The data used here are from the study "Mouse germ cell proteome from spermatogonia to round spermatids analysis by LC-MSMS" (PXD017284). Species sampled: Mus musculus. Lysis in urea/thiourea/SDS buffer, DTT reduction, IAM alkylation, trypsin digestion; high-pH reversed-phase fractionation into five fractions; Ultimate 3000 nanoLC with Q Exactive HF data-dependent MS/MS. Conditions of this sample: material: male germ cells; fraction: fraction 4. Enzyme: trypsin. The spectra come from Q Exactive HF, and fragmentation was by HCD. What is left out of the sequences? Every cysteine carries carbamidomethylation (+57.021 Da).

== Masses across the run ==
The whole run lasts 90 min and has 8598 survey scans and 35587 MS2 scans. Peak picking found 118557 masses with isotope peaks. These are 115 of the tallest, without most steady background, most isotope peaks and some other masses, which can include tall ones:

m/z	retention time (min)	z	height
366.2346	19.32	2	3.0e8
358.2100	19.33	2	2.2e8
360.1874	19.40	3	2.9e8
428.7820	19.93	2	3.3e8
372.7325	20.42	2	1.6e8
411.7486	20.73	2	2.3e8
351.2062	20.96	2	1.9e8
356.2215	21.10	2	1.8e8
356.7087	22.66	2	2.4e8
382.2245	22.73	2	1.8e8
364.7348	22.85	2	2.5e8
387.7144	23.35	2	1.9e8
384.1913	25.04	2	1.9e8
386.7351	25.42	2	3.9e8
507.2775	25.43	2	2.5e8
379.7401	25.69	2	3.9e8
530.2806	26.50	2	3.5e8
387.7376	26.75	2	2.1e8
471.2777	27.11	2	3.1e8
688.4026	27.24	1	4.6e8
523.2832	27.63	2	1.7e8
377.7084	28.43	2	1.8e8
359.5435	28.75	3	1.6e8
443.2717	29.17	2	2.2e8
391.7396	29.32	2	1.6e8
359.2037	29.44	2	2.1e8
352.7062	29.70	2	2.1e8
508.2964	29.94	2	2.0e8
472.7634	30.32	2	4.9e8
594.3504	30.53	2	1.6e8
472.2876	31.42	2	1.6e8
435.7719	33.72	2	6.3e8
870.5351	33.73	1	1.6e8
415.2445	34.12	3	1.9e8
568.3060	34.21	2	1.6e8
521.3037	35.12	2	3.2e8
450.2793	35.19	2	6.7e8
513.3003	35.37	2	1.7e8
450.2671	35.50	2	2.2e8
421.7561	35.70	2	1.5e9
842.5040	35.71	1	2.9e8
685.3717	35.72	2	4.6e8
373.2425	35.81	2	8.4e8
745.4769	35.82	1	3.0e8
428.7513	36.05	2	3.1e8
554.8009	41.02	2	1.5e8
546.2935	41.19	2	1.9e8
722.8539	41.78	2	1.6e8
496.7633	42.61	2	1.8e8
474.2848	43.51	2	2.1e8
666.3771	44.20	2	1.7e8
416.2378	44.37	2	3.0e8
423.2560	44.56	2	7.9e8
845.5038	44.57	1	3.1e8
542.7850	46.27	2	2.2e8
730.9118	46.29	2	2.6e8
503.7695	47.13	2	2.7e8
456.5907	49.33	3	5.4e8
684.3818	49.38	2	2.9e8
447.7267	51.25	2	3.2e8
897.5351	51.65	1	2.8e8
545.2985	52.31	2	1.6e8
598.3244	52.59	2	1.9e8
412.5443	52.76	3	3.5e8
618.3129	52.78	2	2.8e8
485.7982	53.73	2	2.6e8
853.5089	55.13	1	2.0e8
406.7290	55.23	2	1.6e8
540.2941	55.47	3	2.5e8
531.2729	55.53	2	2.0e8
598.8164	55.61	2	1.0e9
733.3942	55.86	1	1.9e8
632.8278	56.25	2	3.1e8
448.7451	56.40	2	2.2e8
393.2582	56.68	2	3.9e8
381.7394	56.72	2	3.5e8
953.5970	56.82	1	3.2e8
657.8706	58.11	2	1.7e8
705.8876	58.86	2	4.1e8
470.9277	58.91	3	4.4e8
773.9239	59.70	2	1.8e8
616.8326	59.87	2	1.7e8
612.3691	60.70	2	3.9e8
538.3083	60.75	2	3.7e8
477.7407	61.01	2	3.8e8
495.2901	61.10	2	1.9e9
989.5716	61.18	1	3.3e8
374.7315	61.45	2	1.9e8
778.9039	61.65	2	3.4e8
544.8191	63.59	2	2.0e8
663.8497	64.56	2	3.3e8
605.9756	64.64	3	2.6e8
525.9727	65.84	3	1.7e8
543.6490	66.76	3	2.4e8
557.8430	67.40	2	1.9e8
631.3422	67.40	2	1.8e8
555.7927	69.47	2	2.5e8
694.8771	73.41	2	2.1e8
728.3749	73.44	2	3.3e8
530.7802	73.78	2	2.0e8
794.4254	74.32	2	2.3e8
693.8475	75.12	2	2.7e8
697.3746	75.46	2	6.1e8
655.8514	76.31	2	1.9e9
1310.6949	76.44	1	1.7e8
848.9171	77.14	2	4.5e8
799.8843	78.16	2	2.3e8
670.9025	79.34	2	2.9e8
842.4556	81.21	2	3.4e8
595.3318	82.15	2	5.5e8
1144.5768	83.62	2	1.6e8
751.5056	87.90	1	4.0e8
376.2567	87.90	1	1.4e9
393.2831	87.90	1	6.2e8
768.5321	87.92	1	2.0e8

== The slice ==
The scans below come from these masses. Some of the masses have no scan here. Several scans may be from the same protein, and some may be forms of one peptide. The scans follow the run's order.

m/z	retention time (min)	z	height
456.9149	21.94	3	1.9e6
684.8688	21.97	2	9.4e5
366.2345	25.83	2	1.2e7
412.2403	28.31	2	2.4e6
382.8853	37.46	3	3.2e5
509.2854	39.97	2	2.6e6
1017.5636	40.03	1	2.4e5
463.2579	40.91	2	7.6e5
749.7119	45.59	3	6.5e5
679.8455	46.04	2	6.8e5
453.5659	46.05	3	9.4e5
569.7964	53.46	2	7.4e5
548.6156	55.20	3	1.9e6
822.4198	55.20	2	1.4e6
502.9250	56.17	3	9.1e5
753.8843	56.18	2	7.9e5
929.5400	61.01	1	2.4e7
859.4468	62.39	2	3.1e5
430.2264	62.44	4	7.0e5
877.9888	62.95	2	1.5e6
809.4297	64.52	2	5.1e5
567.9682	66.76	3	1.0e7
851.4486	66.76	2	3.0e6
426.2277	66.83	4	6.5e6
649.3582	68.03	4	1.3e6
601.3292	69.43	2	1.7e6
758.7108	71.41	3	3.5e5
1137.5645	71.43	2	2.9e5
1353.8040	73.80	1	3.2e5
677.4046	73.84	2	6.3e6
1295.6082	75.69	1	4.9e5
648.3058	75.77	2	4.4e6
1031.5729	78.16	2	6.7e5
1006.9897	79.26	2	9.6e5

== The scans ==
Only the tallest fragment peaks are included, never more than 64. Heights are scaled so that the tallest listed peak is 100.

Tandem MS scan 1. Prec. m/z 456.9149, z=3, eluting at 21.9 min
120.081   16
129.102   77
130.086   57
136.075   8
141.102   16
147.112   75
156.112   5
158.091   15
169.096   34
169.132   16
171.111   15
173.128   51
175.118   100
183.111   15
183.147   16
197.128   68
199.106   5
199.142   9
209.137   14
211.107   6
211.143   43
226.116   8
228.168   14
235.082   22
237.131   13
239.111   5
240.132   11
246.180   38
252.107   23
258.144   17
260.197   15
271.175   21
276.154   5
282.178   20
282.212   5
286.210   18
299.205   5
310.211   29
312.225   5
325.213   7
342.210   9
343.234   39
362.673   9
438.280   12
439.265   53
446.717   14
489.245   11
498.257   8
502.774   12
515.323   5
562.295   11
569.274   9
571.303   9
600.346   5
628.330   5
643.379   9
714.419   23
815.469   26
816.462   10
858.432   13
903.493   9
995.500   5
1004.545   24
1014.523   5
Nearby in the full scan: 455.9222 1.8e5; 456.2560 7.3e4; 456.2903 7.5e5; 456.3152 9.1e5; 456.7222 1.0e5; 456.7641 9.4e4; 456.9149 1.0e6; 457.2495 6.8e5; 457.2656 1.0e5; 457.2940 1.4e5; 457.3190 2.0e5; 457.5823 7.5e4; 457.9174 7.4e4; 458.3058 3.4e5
Assigned peaks:
- y1, 147.112
- y2, 276.154
- y5, 600.346
- y7, 903.493
- y8, 1004.545
- y8++, 502.774
- y9++, 571.303
- y10++, 628.330
- y1-H2O, 129.102
- y1-NH3, 130.086
- y2-H2O, 258.144
- y9-H2O++, 562.295
- b2-NH3, 211.107
- b8-NH3++, 489.245
- Imm-F, 120.081
Putative IDs:
1) INHTFRPQVEK (prob. 99%)

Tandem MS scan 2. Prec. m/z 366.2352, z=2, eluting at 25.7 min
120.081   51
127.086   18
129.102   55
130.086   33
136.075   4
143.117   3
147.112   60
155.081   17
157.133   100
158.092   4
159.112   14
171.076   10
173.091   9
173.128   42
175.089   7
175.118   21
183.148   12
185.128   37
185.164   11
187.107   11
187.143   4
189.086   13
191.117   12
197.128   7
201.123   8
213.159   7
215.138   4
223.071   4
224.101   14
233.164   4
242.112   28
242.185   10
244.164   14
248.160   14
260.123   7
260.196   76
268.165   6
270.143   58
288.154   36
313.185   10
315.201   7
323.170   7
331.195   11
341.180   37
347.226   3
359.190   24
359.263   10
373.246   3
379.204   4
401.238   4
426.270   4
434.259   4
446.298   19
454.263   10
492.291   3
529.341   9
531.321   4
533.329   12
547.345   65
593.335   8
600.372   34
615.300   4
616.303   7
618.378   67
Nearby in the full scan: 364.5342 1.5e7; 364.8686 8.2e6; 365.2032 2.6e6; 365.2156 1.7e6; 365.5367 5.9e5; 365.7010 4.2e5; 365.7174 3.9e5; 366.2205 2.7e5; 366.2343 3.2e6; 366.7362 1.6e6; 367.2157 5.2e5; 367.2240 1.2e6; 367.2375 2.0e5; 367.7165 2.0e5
Assigned peaks:
- y1, 147.112
- y2, 260.196
- y3, 359.263
- y4, 446.298
- y5, 547.345
- y6, 618.378
- b2, 185.128
- y1-H2O, 129.102
- y1-NH3, 130.086
- y2-H2O, 242.185
- y4-NH3++, 215.138
- y5-H2O, 529.341
- y6-H2O, 600.372
- b3-H2O, 268.165
- b5-H2O, 454.263
- a2, 157.133
- internal AT-H2O, 155.081
- internal SV-CO, 159.112
- internal TS-H2O, 171.076
- internal AT, 173.091
- internal VI-CO, 185.164
- internal SV, 187.107
- internal TS, 189.086
- internal VI, 213.159
- internal ATS-H2O, 242.112
- internal ATS, 260.123
- internal TSV-H2O, 270.143
- internal TSV, 288.154
- internal ATSV, 359.190
- internal TSVI, 401.238
Putative IDs:
1) LATSVIK (prob. 50%)
2) LATSVLK (prob. 50%)
These differ only by I and L, which have the same mass.

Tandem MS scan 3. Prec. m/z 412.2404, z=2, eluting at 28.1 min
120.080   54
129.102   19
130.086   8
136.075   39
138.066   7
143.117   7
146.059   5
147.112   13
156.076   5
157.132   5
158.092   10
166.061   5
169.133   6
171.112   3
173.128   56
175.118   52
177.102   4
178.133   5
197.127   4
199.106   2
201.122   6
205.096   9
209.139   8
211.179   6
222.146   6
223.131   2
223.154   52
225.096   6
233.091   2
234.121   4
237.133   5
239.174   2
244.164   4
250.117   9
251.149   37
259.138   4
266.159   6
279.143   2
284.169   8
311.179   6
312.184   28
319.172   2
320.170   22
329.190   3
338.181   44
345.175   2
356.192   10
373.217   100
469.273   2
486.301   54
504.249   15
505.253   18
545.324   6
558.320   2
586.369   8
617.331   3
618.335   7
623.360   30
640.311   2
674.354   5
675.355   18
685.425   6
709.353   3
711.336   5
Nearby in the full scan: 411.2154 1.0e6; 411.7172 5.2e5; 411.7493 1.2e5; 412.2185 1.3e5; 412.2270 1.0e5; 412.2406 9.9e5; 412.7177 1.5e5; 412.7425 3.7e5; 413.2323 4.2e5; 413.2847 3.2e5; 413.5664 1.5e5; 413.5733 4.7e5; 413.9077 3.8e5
Assigned peaks:
- y1, 175.118
- y3, 373.217
- y4, 486.301
- y5, 623.360
- y5++, 312.184
- b2, 201.122
- b3, 338.181
- y1-NH3, 158.092
- y2-NH3, 259.138
- y3-NH3, 356.192
- y4-NH3, 469.273
- b3-H2O, 320.170
- a2, 173.128
- internal PT-CO, 171.112
- internal PT, 199.106
- internal LH-CO, 223.154
- internal LH, 251.149
Putative IDs:
1) SLHIPTR (prob. 95%)

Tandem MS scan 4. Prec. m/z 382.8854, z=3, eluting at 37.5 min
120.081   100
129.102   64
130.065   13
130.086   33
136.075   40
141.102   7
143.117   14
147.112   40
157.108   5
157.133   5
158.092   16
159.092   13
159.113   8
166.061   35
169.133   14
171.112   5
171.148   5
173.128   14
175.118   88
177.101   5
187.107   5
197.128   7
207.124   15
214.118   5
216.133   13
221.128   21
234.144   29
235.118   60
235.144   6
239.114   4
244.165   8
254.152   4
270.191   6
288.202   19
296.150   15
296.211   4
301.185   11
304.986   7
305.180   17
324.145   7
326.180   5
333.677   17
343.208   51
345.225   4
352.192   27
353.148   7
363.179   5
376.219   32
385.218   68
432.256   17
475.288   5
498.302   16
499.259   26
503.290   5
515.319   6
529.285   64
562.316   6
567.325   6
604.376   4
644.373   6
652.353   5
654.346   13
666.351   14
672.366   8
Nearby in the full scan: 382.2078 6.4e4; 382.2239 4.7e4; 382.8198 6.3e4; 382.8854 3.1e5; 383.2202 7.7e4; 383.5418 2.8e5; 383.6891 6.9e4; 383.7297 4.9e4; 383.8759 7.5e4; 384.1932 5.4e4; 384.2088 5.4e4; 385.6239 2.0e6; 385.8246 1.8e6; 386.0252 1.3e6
Assigned peaks:
- y1, 147.112
- y2, 234.144
- y3, 305.180
- y4, 376.219
- y5, 475.288
- y6, 562.316
- b2, 270.191
- b3, 385.218
- b4, 498.302
- b6, 672.366
- y1-H2O, 129.102
- y1-NH3, 130.086
- y2-H2O, 216.133
- b5-H2O, 567.325
- a6, 644.373
Putative IDs:
1) RLDLSSVAASK (prob. 99%)

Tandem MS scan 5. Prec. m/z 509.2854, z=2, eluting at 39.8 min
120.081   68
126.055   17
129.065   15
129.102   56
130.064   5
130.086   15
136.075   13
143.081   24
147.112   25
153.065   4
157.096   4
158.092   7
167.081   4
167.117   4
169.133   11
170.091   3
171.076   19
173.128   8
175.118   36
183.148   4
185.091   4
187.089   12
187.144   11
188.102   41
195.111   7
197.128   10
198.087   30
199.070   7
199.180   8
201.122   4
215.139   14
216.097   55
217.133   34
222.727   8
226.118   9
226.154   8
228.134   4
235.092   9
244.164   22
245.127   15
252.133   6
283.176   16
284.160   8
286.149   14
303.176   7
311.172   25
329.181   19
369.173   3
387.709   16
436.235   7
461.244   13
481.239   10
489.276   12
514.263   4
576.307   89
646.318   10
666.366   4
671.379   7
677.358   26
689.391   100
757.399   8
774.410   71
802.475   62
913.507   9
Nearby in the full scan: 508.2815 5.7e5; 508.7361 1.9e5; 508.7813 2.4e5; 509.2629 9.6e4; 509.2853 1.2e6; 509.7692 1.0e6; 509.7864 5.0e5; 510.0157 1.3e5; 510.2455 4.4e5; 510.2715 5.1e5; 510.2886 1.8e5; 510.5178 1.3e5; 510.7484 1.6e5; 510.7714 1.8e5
Assigned peaks:
- y1, 175.118
- y2, 303.176
- y4, 489.276
- y5, 576.307
- y6, 689.391
- y7, 802.475
- b2, 216.097
- b3, 329.181
- y1-NH3, 158.092
- y2-NH3, 286.149
- y6-H2O, 671.379
- b2-H2O, 198.087
- b2-NH3, 199.070
- b3-H2O, 311.172
- a2, 188.102
- internal LS-CO, 173.128
- internal TL-CO, 187.144
- internal TL-H2O, 197.128
- internal LS, 201.122
- internal TL, 215.139
- internal VQ, 228.134
Putative IDs:
1) NTLLSSVQR (prob. 99%)

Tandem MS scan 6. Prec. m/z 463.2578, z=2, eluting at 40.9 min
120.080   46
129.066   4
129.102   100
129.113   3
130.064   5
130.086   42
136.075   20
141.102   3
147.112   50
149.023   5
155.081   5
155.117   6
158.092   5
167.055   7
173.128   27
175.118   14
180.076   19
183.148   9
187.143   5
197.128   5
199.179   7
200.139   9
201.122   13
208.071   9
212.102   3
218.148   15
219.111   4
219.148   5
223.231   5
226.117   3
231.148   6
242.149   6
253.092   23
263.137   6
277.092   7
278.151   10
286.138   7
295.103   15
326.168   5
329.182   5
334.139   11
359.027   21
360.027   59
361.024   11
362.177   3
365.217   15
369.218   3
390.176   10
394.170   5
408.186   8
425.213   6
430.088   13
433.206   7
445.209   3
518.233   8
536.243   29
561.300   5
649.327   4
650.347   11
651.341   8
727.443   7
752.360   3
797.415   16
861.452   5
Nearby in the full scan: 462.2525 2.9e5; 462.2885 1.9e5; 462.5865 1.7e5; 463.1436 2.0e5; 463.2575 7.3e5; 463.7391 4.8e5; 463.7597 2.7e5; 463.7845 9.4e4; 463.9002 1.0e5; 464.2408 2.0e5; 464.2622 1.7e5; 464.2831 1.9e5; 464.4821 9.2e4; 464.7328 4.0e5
Assigned peaks:
- y1, 147.112
- y2, 218.148
- y3, 365.217
- y6, 650.347
- y7, 797.415
- b5, 561.300
- y1-H2O, 129.102
- y1-NH3, 130.086
- y2-H2O, 200.139
- y2-NH3, 201.122
- b4-NH3, 445.209
- internal ADV, 286.138
- internal FAD, 334.139
- internal FADV, 433.206
- Imm-F, 120.080
Putative IDs:
1) KFADVFAK (prob. 99%)

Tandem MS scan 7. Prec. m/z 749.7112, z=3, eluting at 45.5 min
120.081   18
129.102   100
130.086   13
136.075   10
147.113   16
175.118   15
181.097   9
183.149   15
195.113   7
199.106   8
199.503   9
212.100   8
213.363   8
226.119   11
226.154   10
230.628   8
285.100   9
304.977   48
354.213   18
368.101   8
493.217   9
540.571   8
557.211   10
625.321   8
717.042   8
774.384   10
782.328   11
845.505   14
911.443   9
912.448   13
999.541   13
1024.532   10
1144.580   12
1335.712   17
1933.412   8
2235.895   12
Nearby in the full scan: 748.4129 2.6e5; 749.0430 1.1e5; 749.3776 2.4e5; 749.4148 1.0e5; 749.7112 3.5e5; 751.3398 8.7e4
Assigned peaks:
- y1, 147.113
- y5, 625.321
- y8, 911.443
- y9, 1024.532
- y12, 1335.712
- b2, 285.100
- b5, 557.211
- b7, 782.328
- y1-H2O, 129.102
- y1-NH3, 130.086
- b5-CH4SO, 493.217
- internal PQK, 354.213
- Imm-F, 120.081
- y8 iso1, 912.448
Putative IDs:
1) HM[Oxidation]NSAPQKPTLLSQATFTEK picked at isotope +2 (prob. 90%)

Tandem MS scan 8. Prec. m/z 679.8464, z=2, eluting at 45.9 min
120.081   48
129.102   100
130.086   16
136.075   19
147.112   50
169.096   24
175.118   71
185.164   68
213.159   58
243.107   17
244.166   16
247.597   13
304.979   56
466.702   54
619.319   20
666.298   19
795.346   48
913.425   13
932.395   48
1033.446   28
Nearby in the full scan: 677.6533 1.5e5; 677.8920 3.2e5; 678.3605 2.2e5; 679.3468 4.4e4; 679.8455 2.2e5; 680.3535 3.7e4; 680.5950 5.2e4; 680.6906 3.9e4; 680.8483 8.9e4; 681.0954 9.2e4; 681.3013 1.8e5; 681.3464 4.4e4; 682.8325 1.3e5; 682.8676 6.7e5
Assigned peaks:
- y1, 175.118
- y5, 666.298
- y6, 795.346
- y7, 932.395
- y7++, 466.702
- y8, 1033.446
- b2, 213.159
- a2, 185.164
Putative IDs:
1) VLLTHEIMCSR (prob. 99%)

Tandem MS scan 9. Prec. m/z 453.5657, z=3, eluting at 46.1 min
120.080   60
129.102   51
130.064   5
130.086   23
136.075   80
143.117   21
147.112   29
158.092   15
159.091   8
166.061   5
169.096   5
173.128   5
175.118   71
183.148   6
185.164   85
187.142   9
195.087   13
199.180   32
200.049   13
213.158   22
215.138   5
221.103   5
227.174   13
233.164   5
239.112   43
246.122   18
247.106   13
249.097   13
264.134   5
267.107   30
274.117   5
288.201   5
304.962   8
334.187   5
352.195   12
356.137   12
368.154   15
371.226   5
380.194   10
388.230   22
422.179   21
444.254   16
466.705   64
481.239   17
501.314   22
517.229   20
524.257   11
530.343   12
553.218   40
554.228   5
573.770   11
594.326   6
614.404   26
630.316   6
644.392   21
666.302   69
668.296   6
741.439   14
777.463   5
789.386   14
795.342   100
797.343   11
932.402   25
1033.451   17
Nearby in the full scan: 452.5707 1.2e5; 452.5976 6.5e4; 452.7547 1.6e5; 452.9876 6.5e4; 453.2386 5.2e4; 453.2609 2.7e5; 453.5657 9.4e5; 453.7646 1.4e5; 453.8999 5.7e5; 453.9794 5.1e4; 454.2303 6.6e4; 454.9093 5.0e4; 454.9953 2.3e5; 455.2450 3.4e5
The same neutral mass as scan 8, in a different charge state and at about the same time. Recurring here: that scan's b2, y1, y5, y6, y7, y7++ and y8.
Assigned peaks:
- y1, 175.118
- y3, 422.179
- y4, 553.218
- y5, 666.302
- y6, 795.342
- y7, 932.402
- y7++, 466.705
- y8, 1033.451
- y8++, 517.229
- y9++, 573.770
- y10++, 630.316
- b2, 213.158
- y1-NH3, 158.092
- a2, 185.164
- internal LT-CO, 187.142
- internal LL-CO, 199.180
- internal LT, 215.138
- internal TH-H2O, 221.103
- internal LL, 227.174
- internal TH, 239.112
- internal HE-H2O, 249.097
- internal HE, 267.107
- internal LTH-H2O, 334.187
- internal LTH, 352.195
- internal THE, 368.154
- internal LTHE, 481.239
Putative IDs:
1) VLLTHEIMCSR (prob. 99%)

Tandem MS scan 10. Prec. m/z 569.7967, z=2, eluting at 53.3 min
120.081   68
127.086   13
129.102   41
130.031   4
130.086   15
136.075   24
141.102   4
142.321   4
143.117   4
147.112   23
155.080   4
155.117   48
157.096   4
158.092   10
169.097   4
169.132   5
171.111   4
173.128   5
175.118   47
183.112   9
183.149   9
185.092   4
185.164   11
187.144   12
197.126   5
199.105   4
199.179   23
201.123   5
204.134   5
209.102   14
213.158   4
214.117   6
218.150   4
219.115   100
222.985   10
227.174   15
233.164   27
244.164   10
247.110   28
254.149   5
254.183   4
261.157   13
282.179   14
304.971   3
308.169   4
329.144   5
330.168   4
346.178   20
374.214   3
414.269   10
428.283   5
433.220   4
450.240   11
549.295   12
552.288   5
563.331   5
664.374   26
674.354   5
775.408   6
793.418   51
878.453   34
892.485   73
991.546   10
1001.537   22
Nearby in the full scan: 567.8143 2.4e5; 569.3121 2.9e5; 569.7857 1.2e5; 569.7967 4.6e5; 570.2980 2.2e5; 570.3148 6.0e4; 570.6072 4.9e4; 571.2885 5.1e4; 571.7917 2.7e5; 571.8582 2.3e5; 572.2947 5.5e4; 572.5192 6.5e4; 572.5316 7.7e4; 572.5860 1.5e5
Assigned peaks:
- y1, 175.118
- y3, 450.240
- y4, 563.331
- y5, 664.374
- y6, 793.418
- y7, 892.485
- y8, 991.546
- b2, 247.110
- b3, 346.178
- y1-NH3, 158.092
- y3-NH3, 433.220
- y6-H2O, 775.408
- b2-CH4SO, 183.112
- b3-CH4SO, 282.179
- a2, 219.115
- internal LF-CO, 233.164
- internal LF, 261.157
- Imm-F, 120.081
Putative IDs:
1) M[Oxidation]VVETLFQR (prob. 99%)

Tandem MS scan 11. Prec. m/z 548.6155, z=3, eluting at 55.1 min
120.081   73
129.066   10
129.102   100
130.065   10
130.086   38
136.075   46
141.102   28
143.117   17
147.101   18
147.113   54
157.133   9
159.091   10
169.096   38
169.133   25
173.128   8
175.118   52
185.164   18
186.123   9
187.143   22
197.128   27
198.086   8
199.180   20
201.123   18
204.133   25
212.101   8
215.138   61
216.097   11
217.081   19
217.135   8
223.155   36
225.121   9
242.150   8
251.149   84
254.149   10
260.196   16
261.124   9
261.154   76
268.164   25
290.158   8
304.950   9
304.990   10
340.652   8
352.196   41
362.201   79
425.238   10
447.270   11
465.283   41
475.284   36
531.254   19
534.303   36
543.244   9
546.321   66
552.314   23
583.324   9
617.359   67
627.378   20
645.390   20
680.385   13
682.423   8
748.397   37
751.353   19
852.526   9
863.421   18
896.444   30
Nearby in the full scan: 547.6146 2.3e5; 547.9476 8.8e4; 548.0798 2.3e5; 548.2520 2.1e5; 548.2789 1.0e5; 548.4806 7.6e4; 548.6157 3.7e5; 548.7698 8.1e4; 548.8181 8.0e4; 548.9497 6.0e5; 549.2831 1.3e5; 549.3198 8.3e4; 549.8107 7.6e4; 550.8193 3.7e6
Assigned peaks:
- y1, 147.113
- y2, 204.133
- y3, 261.154
- y4, 362.201
- y5, 475.284
- y6, 546.321
- y7, 617.359
- y8, 748.397
- y9, 863.421
- b2, 251.149
- b3, 352.196
- b4, 465.283
- b5, 552.314
- b8, 896.444
- y1-H2O, 129.102
- y1-NH3, 130.086
- y2-H2O, 186.123
- b4-H2O, 447.270
- b5-H2O, 534.303
- a2, 223.155
- internal LS-CO, 173.128
- internal LT-CO, 187.143
- internal LT-H2O, 197.128
- internal SQ-H2O, 198.086
- internal LS, 201.123
- internal LT, 215.138
- internal SQ, 216.097
- internal TD, 217.081
Putative IDs:
1) HLTLSQTDMAALTGGK (prob. 99%)

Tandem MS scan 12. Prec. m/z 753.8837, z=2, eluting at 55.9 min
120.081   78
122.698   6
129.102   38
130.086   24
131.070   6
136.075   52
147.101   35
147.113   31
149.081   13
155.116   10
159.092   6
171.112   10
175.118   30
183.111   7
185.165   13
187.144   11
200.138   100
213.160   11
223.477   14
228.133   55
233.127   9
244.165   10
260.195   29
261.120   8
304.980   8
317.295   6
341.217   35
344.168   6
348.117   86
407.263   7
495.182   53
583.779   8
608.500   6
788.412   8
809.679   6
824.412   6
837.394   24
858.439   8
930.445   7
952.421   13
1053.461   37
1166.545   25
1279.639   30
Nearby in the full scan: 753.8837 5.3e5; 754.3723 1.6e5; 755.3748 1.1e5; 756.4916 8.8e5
Assigned peaks:
- y1, 175.118
- y6, 837.394
- y7, 952.421
- y8, 1053.461
- y9, 1166.545
- y9++, 583.779
- y10, 1279.639
- b2, 228.133
- b3, 341.217
- a2, 200.138
- Imm-F, 120.081
- Imm-Y, 136.075
Putative IDs:
1) NILLTDHFQYSR (prob. 99%)

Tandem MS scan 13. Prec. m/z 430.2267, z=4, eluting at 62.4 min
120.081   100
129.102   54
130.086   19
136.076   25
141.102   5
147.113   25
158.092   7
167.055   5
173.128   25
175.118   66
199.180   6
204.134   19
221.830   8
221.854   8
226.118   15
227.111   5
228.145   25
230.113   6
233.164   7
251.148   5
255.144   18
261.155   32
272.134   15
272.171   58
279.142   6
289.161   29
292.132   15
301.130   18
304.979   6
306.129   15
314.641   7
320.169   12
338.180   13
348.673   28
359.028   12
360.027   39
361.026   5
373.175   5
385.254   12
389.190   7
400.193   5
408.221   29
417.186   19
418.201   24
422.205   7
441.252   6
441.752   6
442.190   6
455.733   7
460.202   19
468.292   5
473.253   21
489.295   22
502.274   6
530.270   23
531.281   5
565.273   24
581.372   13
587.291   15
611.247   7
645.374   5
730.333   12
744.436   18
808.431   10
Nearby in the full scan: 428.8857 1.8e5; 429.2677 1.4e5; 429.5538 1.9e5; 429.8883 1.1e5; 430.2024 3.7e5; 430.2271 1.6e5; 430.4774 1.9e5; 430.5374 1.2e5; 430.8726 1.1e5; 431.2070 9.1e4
Assigned peaks:
- y1, 175.118
- y2, 272.171
- y3, 385.254
- y5, 645.374
- y6, 808.431
- y7++, 473.253
- b4, 460.202
- b8++, 455.733
- y1-NH3, 158.092
- y2-NH3, 255.144
- y4-CH4SO, 468.292
- y5-CH4SO, 581.372
- y6-CH4SO, 744.436
- y7-CH4SO++, 441.252
- b2-H2O, 226.118
- b4-H2O, 442.190
- internal SIH-H2O, 320.169
- internal SIH, 338.180
- Imm-Y, 136.076
- y7-CH4SO++ iso1, 441.752
Putative IDs:
1) DKDTLSIHYLM[Oxidation]LPR (prob. 99%)

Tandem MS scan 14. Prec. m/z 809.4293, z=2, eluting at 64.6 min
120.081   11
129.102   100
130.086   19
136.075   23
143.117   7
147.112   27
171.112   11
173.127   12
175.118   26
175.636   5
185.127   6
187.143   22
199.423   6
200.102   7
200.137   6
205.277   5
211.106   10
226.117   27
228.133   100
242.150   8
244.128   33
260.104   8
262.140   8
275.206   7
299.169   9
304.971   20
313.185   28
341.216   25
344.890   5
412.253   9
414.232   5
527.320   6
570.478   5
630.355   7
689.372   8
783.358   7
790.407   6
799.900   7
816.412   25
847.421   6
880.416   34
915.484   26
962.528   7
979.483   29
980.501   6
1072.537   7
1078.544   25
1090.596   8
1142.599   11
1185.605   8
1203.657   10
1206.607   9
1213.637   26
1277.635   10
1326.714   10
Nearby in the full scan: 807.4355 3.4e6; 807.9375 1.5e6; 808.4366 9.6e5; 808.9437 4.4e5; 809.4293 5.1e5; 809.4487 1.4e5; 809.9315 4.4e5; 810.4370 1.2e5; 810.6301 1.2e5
Assigned peaks:
- y1, 175.118
- y8, 880.416
- y9, 979.483
- y10, 1078.544
- y11, 1206.607
- y12, 1277.635
- b2, 228.133
- b3, 341.216
- b4, 412.253
- y6-CH4SO, 630.355
- y8-CH4SO, 816.412
- y9-CH4SO, 915.484
- b2-NH3, 211.106
- a2, 200.137
- internal AQV, 299.169
- internal QIA, 313.185
Putative IDs:
1) VQIAQVVGESTAM[Oxidation]LR (prob. 99%)

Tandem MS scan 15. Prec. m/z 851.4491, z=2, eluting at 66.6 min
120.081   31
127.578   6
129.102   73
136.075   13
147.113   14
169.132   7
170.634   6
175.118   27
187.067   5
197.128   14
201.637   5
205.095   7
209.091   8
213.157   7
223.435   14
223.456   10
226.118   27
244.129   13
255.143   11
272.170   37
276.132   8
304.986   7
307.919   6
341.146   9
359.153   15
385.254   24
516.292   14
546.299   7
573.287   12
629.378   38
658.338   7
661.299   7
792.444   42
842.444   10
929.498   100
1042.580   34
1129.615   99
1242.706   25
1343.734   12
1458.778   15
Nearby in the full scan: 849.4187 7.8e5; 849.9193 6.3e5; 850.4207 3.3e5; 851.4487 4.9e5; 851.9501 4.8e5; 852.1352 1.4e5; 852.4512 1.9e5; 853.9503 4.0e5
Against scan 13, this peptide measures about 15.99 Da lighter. Shared peaks include scan 13's y1, y2 and y3. Shifted by that mass: that scan's y5 to 629.378, y6 to 792.444.
Assigned peaks:
- y1, 175.118
- y2, 272.170
- y3, 385.254
- y4, 516.292
- y5, 629.378
- y6, 792.444
- y7, 929.498
- y8, 1042.580
- y9, 1129.615
- y10, 1242.706
- y11, 1343.734
- y12, 1458.778
- b2, 244.129
- b3, 359.153
- b5, 573.287
- y2-NH3, 255.143
- b2-H2O, 226.118
- b3-H2O, 341.146
- precursor-H2O++, 842.444
- Imm-Y, 136.075
Putative IDs:
1) DKDTLSIHYLMLPR (prob. 99%)

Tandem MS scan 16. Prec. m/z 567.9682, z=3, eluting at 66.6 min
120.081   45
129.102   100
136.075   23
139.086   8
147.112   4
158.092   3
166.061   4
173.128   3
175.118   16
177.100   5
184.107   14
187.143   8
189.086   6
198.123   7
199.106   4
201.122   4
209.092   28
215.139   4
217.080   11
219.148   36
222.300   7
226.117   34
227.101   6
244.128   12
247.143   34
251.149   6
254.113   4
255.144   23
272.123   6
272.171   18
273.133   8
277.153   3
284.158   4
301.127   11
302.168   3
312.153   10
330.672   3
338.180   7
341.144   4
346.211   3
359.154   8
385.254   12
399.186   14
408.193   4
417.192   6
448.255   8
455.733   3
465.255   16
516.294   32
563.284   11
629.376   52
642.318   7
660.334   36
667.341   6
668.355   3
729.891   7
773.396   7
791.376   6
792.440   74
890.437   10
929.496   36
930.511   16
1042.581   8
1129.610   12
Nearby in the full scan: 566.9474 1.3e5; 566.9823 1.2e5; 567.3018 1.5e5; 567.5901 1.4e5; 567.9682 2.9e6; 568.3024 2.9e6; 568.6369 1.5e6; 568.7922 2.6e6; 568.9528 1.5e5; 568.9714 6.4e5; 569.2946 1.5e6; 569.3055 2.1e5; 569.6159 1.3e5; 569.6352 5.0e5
The same neutral mass as scan 15, in a different charge state and at about the same time. The peaks in common include scan 15's y2, y3, y4, y5, y6, y7, y8 and y9.
Assigned peaks:
- y1, 175.118
- y2, 272.171
- y3, 385.254
- y4, 516.294
- y5, 629.376
- y6, 792.440
- y7, 929.496
- y7++, 465.255
- y8, 1042.581
- y9, 1129.610
- y12++, 729.891
- b2, 244.128
- b3, 359.154
- b7, 773.396
- b8++, 455.733
- y1-NH3, 158.092
- y2-NH3, 255.144
- b2-H2O, 226.117
- b2-NH3, 227.101
- b3-H2O, 341.144
- internal LS-CO, 173.128
- internal TL-CO, 187.143
- internal DT-CO, 189.086
- internal LS, 201.122
- internal TL, 215.139
- internal DT, 217.080
- internal IH, 251.149
- internal HY-CO, 273.133
- internal YL, 277.153
- internal TLS-H2O, 284.158
- internal HY, 301.127
- internal TLS, 302.168
- internal SIH, 338.180
- internal YLM, 408.193
- Imm-Y, 136.075
Putative IDs:
1) DKDTLSIHYLMLPR (prob. 99%)

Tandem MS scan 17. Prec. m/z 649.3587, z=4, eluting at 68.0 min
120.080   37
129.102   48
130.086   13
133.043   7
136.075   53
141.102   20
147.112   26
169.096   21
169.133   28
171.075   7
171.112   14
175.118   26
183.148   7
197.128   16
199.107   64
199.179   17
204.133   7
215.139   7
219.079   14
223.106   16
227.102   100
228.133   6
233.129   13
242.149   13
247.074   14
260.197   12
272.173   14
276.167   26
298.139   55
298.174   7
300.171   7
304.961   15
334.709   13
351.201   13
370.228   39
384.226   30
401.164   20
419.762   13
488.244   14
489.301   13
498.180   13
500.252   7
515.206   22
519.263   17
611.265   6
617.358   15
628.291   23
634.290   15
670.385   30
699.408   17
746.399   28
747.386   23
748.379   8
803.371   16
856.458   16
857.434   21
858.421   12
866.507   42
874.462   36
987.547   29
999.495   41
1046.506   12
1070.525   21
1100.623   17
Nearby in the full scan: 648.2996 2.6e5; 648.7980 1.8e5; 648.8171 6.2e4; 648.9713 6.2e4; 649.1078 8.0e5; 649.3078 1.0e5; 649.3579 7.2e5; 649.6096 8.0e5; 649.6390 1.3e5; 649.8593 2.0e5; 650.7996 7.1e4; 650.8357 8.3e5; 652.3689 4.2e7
Assigned peaks:
- y1, 147.112
- y2, 260.197
- y4, 489.301
- y5, 617.358
- y6, 746.399
- y7, 874.462
- y8, 987.547
- y9, 1100.623
- b2, 169.096
- b6, 670.385
- b7++, 384.226
- b8, 866.507
- y1-H2O, 129.102
- y1-NH3, 130.086
- y7-H2O, 856.458
- y7-NH3, 857.434
- b4-NH3++, 197.128
- a2, 141.102
- internal VPT, 298.174
- internal PTSD, 401.164
- internal PTSDN, 515.206
- internal PTSDNI, 628.291
- Imm-Y, 136.075
Putative IDs:
1) APLKPYPVPTSDNILIQEQTQLK picked at isotope +1 (prob. 99%)

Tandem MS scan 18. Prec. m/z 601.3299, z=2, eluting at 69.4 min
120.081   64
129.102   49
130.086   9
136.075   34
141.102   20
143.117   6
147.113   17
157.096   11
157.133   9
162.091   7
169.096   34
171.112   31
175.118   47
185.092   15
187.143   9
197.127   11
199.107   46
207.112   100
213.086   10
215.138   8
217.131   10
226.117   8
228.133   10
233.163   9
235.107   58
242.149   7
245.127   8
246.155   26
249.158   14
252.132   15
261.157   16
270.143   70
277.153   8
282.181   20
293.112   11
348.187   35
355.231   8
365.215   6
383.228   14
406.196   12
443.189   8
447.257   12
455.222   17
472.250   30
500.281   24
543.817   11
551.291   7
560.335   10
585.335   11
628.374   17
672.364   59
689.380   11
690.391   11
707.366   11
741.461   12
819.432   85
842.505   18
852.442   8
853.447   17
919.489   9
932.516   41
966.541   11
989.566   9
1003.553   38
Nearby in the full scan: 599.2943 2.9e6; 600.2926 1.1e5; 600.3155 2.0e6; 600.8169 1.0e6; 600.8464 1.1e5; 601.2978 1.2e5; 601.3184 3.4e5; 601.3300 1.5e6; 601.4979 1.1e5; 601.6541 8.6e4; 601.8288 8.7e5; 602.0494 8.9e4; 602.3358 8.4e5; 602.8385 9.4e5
Assigned peaks:
- y1, 175.118
- y2, 246.155
- y4, 472.250
- y5, 585.335
- y6, 672.364
- y7, 819.432
- y8, 932.516
- y9, 1003.553
- b2, 199.107
- b3, 270.143
- b4, 383.228
- y4-NH3, 455.222
- b3-H2O, 252.132
- b4-H2O, 365.215
- a2, 171.112
- a3, 242.149
- a4, 355.231
- internal PA-CO, 141.102
- internal PA, 169.096
- internal FS-CO, 207.112
- internal LF-CO, 233.163
- internal FS, 235.107
- internal LF, 261.157
- internal PAL, 282.181
- Imm-F, 120.081
Putative IDs:
1) TPALFSLPEAR (prob. 99%)

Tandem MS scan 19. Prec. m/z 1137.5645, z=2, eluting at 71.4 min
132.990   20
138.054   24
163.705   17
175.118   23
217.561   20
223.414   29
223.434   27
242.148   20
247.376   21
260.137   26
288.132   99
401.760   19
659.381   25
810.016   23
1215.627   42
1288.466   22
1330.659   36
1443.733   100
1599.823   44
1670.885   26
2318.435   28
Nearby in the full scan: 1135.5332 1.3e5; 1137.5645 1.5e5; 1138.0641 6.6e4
Assigned peaks:
- y1, 175.118
- y7, 659.381
- y13, 1215.627
- y14, 1330.659
- y15, 1443.733
- y17, 1599.823
- y18, 1670.885
- b2, 288.132
- a2, 260.137
- internal GLA, 242.148
Putative IDs:
1) TWMQGAGVLDANTAAQSGVGLAR (prob. 90%)

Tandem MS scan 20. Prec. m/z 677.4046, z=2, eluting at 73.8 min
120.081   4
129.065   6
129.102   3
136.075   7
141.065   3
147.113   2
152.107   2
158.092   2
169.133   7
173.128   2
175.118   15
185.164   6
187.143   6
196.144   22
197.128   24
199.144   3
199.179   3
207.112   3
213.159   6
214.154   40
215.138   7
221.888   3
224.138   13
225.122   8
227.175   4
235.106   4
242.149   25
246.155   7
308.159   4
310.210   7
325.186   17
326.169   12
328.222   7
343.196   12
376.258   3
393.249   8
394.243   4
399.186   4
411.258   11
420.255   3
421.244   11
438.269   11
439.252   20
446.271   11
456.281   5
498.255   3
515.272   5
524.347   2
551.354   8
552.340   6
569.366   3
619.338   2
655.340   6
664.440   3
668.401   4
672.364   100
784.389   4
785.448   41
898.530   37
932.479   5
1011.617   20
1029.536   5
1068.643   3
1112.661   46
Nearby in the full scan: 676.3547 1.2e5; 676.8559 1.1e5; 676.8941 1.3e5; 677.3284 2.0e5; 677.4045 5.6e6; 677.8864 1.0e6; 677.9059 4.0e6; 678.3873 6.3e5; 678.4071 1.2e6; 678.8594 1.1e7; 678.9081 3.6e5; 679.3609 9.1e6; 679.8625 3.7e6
Assigned peaks:
- y1, 175.118
- y4, 446.271
- y6, 672.364
- y7, 785.448
- y8, 898.530
- y9, 1011.617
- y10, 1112.661
- b2, 242.149
- b3, 343.196
- b4, 456.281
- b5, 569.366
- y1-NH3, 158.092
- y6-NH3, 655.340
- b2-H2O, 224.138
- b2-NH3, 225.122
- b3-H2O, 325.186
- b3-NH3, 326.169
- b4-H2O, 438.269
- b4-NH3, 439.252
- b5-H2O, 551.354
- b5-NH3, 552.340
- b6-H2O, 664.440
- a2, 214.154
- precursor-H2O++, 668.401
- internal LT-CO, 187.143
- internal LT-H2O, 197.128
- internal LL-CO, 199.179
- internal LT, 215.138
- internal LL, 227.175
- internal LTL-H2O, 310.210
- internal LTL, 328.222
- internal PETA, 399.186
- internal PETAV, 498.255
Putative IDs:
1) QLTLLIPETAVR (prob. 99%)

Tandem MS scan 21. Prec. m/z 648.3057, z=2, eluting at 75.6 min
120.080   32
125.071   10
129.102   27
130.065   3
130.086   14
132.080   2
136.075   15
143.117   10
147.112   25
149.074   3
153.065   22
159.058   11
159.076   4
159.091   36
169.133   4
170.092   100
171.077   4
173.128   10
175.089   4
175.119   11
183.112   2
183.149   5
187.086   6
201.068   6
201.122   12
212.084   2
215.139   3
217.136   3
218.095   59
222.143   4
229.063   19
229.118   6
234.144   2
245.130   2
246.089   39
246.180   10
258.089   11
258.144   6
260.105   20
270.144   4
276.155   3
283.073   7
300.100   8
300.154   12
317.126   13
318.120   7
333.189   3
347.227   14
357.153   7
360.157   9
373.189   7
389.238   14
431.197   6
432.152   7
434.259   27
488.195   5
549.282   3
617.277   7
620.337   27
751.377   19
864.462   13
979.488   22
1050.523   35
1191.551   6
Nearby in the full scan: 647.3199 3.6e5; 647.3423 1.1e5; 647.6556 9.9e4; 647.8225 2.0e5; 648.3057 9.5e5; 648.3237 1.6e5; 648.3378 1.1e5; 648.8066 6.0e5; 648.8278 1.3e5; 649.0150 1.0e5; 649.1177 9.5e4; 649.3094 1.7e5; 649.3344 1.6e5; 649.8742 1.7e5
Assigned peaks:
- y1, 147.112
- y2, 246.180
- y3, 347.227
- y4, 434.259
- y5, 620.337
- y6, 751.377
- y7, 864.462
- y8, 979.488
- y9, 1050.523
- b2, 246.089
- b3, 317.126
- b4, 432.152
- y1-H2O, 129.102
- y1-NH3, 130.086
- b2-NH3, 229.063
- b3-NH3, 300.100
- a2, 218.095
- internal TV-CO, 173.128
- internal TV-H2O, 183.112
- internal TV, 201.122
- internal LM-CO, 217.136
- internal DL, 229.118
- internal LM, 245.130
- internal ADL, 300.154
- internal DLM, 360.157
- internal MADL, 431.197
- Imm-W, 159.091
Putative IDs:
1) NMADLMWSTVK (prob. 99%)

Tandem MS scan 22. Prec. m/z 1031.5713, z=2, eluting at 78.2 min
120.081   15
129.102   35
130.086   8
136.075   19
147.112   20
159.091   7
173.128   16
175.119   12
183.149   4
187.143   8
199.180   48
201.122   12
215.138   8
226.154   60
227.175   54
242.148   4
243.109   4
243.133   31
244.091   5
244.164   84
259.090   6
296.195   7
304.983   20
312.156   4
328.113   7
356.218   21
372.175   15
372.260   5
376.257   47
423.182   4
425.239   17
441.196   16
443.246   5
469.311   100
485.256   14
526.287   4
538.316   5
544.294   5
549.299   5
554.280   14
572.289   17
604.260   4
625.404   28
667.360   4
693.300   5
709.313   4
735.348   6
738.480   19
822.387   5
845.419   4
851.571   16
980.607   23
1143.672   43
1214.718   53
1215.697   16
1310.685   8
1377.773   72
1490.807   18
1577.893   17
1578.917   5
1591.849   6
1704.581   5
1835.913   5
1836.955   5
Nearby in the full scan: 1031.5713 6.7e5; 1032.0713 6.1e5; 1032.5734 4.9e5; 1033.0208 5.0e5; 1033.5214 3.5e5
Assigned peaks:
- y1, 147.112
- y2, 244.164
- y3, 372.260
- y4, 469.311
- y6, 625.404
- y7, 738.480
- y8, 851.571
- y9, 980.607
- y10, 1143.672
- y11, 1214.718
- y12, 1377.773
- y14, 1577.893
- b2, 227.175
- b3, 356.218
- b4, 485.256
- b5, 572.289
- y1-H2O, 129.102
- y1-NH3, 130.086
- y2-H2O, 226.154
- b5-H2O, 554.280
- b6-H2O, 667.360
- a2, 199.180
- a5, 544.294
- internal SL-CO, 173.128
- internal SL, 201.122
- internal LE-CO, 215.138
- internal LE, 243.133
- internal EE, 259.090
- internal LEE, 372.175
- Imm-Y, 136.075
Putative IDs:
1) ILEESLYAYEILGVPKPK (prob. 99%)

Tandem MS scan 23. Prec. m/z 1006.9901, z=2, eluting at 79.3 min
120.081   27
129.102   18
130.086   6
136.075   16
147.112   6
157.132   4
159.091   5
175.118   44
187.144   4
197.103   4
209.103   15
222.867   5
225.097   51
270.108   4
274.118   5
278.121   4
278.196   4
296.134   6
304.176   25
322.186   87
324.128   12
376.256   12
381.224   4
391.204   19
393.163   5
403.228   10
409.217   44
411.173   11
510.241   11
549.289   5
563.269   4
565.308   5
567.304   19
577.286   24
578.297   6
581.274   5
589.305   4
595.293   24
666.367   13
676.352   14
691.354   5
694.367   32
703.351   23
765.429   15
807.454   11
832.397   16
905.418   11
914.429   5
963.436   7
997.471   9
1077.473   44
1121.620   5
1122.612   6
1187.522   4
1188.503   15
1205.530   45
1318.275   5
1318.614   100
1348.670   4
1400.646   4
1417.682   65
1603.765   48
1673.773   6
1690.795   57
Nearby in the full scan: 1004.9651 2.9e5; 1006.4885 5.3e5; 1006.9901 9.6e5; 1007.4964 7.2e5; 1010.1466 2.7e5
Assigned peaks:
- y1, 175.118
- y3, 403.228
- y4, 589.305
- y5, 703.351
- y6, 832.397
- y7, 963.436
- y8, 1077.473
- y9, 1205.530
- y10, 1318.614
- y11, 1417.682
- y12, 1603.765
- y13, 1690.795
- y14++, 914.429
- b3, 322.186
- b4, 409.217
- b5, 595.293
- b6, 694.367
- b7, 807.454
- y9-H2O, 1187.522
- y9-NH3, 1188.503
- y11-NH3, 1400.646
- y13-NH3, 1673.773
- y14-H2O++, 905.418
- b3-H2O, 304.176
- b4-H2O, 391.204
- b5-H2O, 577.286
- b6-H2O, 676.352
- a2, 157.132
- a4, 381.224
- a5, 567.304
- a6, 666.367
- internal HS-CO, 197.103
- internal AH, 209.103
- internal HS, 225.097
- internal SW, 274.118
- internal AHS-H2O, 278.121
- internal AHS, 296.134
- internal HSW-H2O, 393.163
- internal HSW, 411.173
- internal HSWV, 510.241
- Imm-W, 159.091
Putative IDs:
1) LAHSWVLQNMENWVER picked at isotope +1 (prob. 99%)

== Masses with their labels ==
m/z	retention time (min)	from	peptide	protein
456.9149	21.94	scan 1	INHTFRPQVEK	Bod1l
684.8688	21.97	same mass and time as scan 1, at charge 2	INHTFRPQVEK	Bod1l
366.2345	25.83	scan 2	LATSVIK (I or L uncertain)	Usp34 (or a close relative)
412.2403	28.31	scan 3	SLHIPTR	Usp34
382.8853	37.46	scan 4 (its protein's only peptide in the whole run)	RLDLSSVAASK	Tonsl (rests on one peptide)
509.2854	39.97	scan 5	NTLLSSVQR	Bod1l
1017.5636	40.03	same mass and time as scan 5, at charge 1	NTLLSSVQR	Bod1l
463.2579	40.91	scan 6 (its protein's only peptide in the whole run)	KFADVFAK	Amacr (rests on one peptide)
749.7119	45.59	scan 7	HM[Oxidation]NSAPQKPTLLSQATFTEK picked at isotope +2	Nup107
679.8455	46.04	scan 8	VLLTHEIMCSR	Ebf1 (or a close relative)
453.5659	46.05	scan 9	VLLTHEIMCSR	Ebf1 (or a close relative)
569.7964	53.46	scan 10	M[Oxidation]VVETLFQR	Nup107
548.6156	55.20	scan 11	HLTLSQTDMAALTGGK	Usp34
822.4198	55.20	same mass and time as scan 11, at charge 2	HLTLSQTDMAALTGGK	Usp34
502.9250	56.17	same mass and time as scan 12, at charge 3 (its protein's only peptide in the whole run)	NILLTDHFQYSR	Slc35e1 (rests on one peptide)
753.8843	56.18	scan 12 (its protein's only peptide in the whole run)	NILLTDHFQYSR	Slc35e1 (rests on one peptide)
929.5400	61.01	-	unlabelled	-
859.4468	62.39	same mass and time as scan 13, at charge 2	DKDTLSIHYLM[Oxidation]LPR	Iars1
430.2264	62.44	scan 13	DKDTLSIHYLM[Oxidation]LPR	Iars1
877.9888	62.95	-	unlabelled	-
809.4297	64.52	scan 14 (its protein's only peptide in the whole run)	VQIAQVVGESTAM[Oxidation]LR	Nt5c3b (rests on one peptide)
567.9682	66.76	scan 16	DKDTLSIHYLMLPR	Iars1
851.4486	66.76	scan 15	DKDTLSIHYLMLPR	Iars1
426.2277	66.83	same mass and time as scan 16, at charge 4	DKDTLSIHYLMLPR	Iars1
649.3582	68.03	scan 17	APLKPYPVPTSDNILIQEQTQLK picked at isotope +1	Iars1
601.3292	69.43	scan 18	TPALFSLPEAR	Thoc1
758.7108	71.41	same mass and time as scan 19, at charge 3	TWMQGAGVLDANTAAQSGVGLAR	Ebf1
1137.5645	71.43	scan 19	TWMQGAGVLDANTAAQSGVGLAR	Ebf1
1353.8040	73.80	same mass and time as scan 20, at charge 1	QLTLLIPETAVR	Usp34
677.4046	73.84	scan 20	QLTLLIPETAVR	Usp34
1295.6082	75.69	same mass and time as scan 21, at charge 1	NMADLMWSTVK	Usp34
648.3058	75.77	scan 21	NMADLMWSTVK	Usp34
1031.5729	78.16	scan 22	ILEESLYAYEILGVPKPK	Gnpat
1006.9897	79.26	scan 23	LAHSWVLQNMENWVER picked at isotope +1	Usp34

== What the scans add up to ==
- Scans 1 and 5: 2 peptides of Biorientation of chromosomes in cell division protein 1-like 1 (Bod1l, E9Q6J5). These scans cover residues 141-151 and 2405-2413 of its 3032 residues.
- Scans 2, 3, 11, 20, 21 and 23: 6 peptides of Ubiquitin carboxyl-terminal hydrolase 34 (Usp34, Q6ZQ93). These scans cover residues 291-301, 1696-1707, 1830-1836, 2570-2585, 2692-2707 and 2743-2749 of its 3582 residues. 1 of the peptides could also come from a close relative.
- Scans 7 and 10: 2 peptides of Nuclear pore complex protein Nup107 (Nup107, Q8BH74). These scans cover residues 252-260 and 767-786 of its 926 residues.
- Scans 8, 9 and 19: 2 peptides of Transcription factor COE1 (Ebf1, Q07802). These scans cover residues 29-51 and 153-163 of its 591 residues. 1 of the peptides could also come from a close relative.
- Scans 13, 15, 16 and 17: 2 peptides of Isoleucine--tRNA ligase, cytoplasmic (Iars1, Q8BU30). These scans cover residues 795-808 and 1039-1061 of its 1262 residues.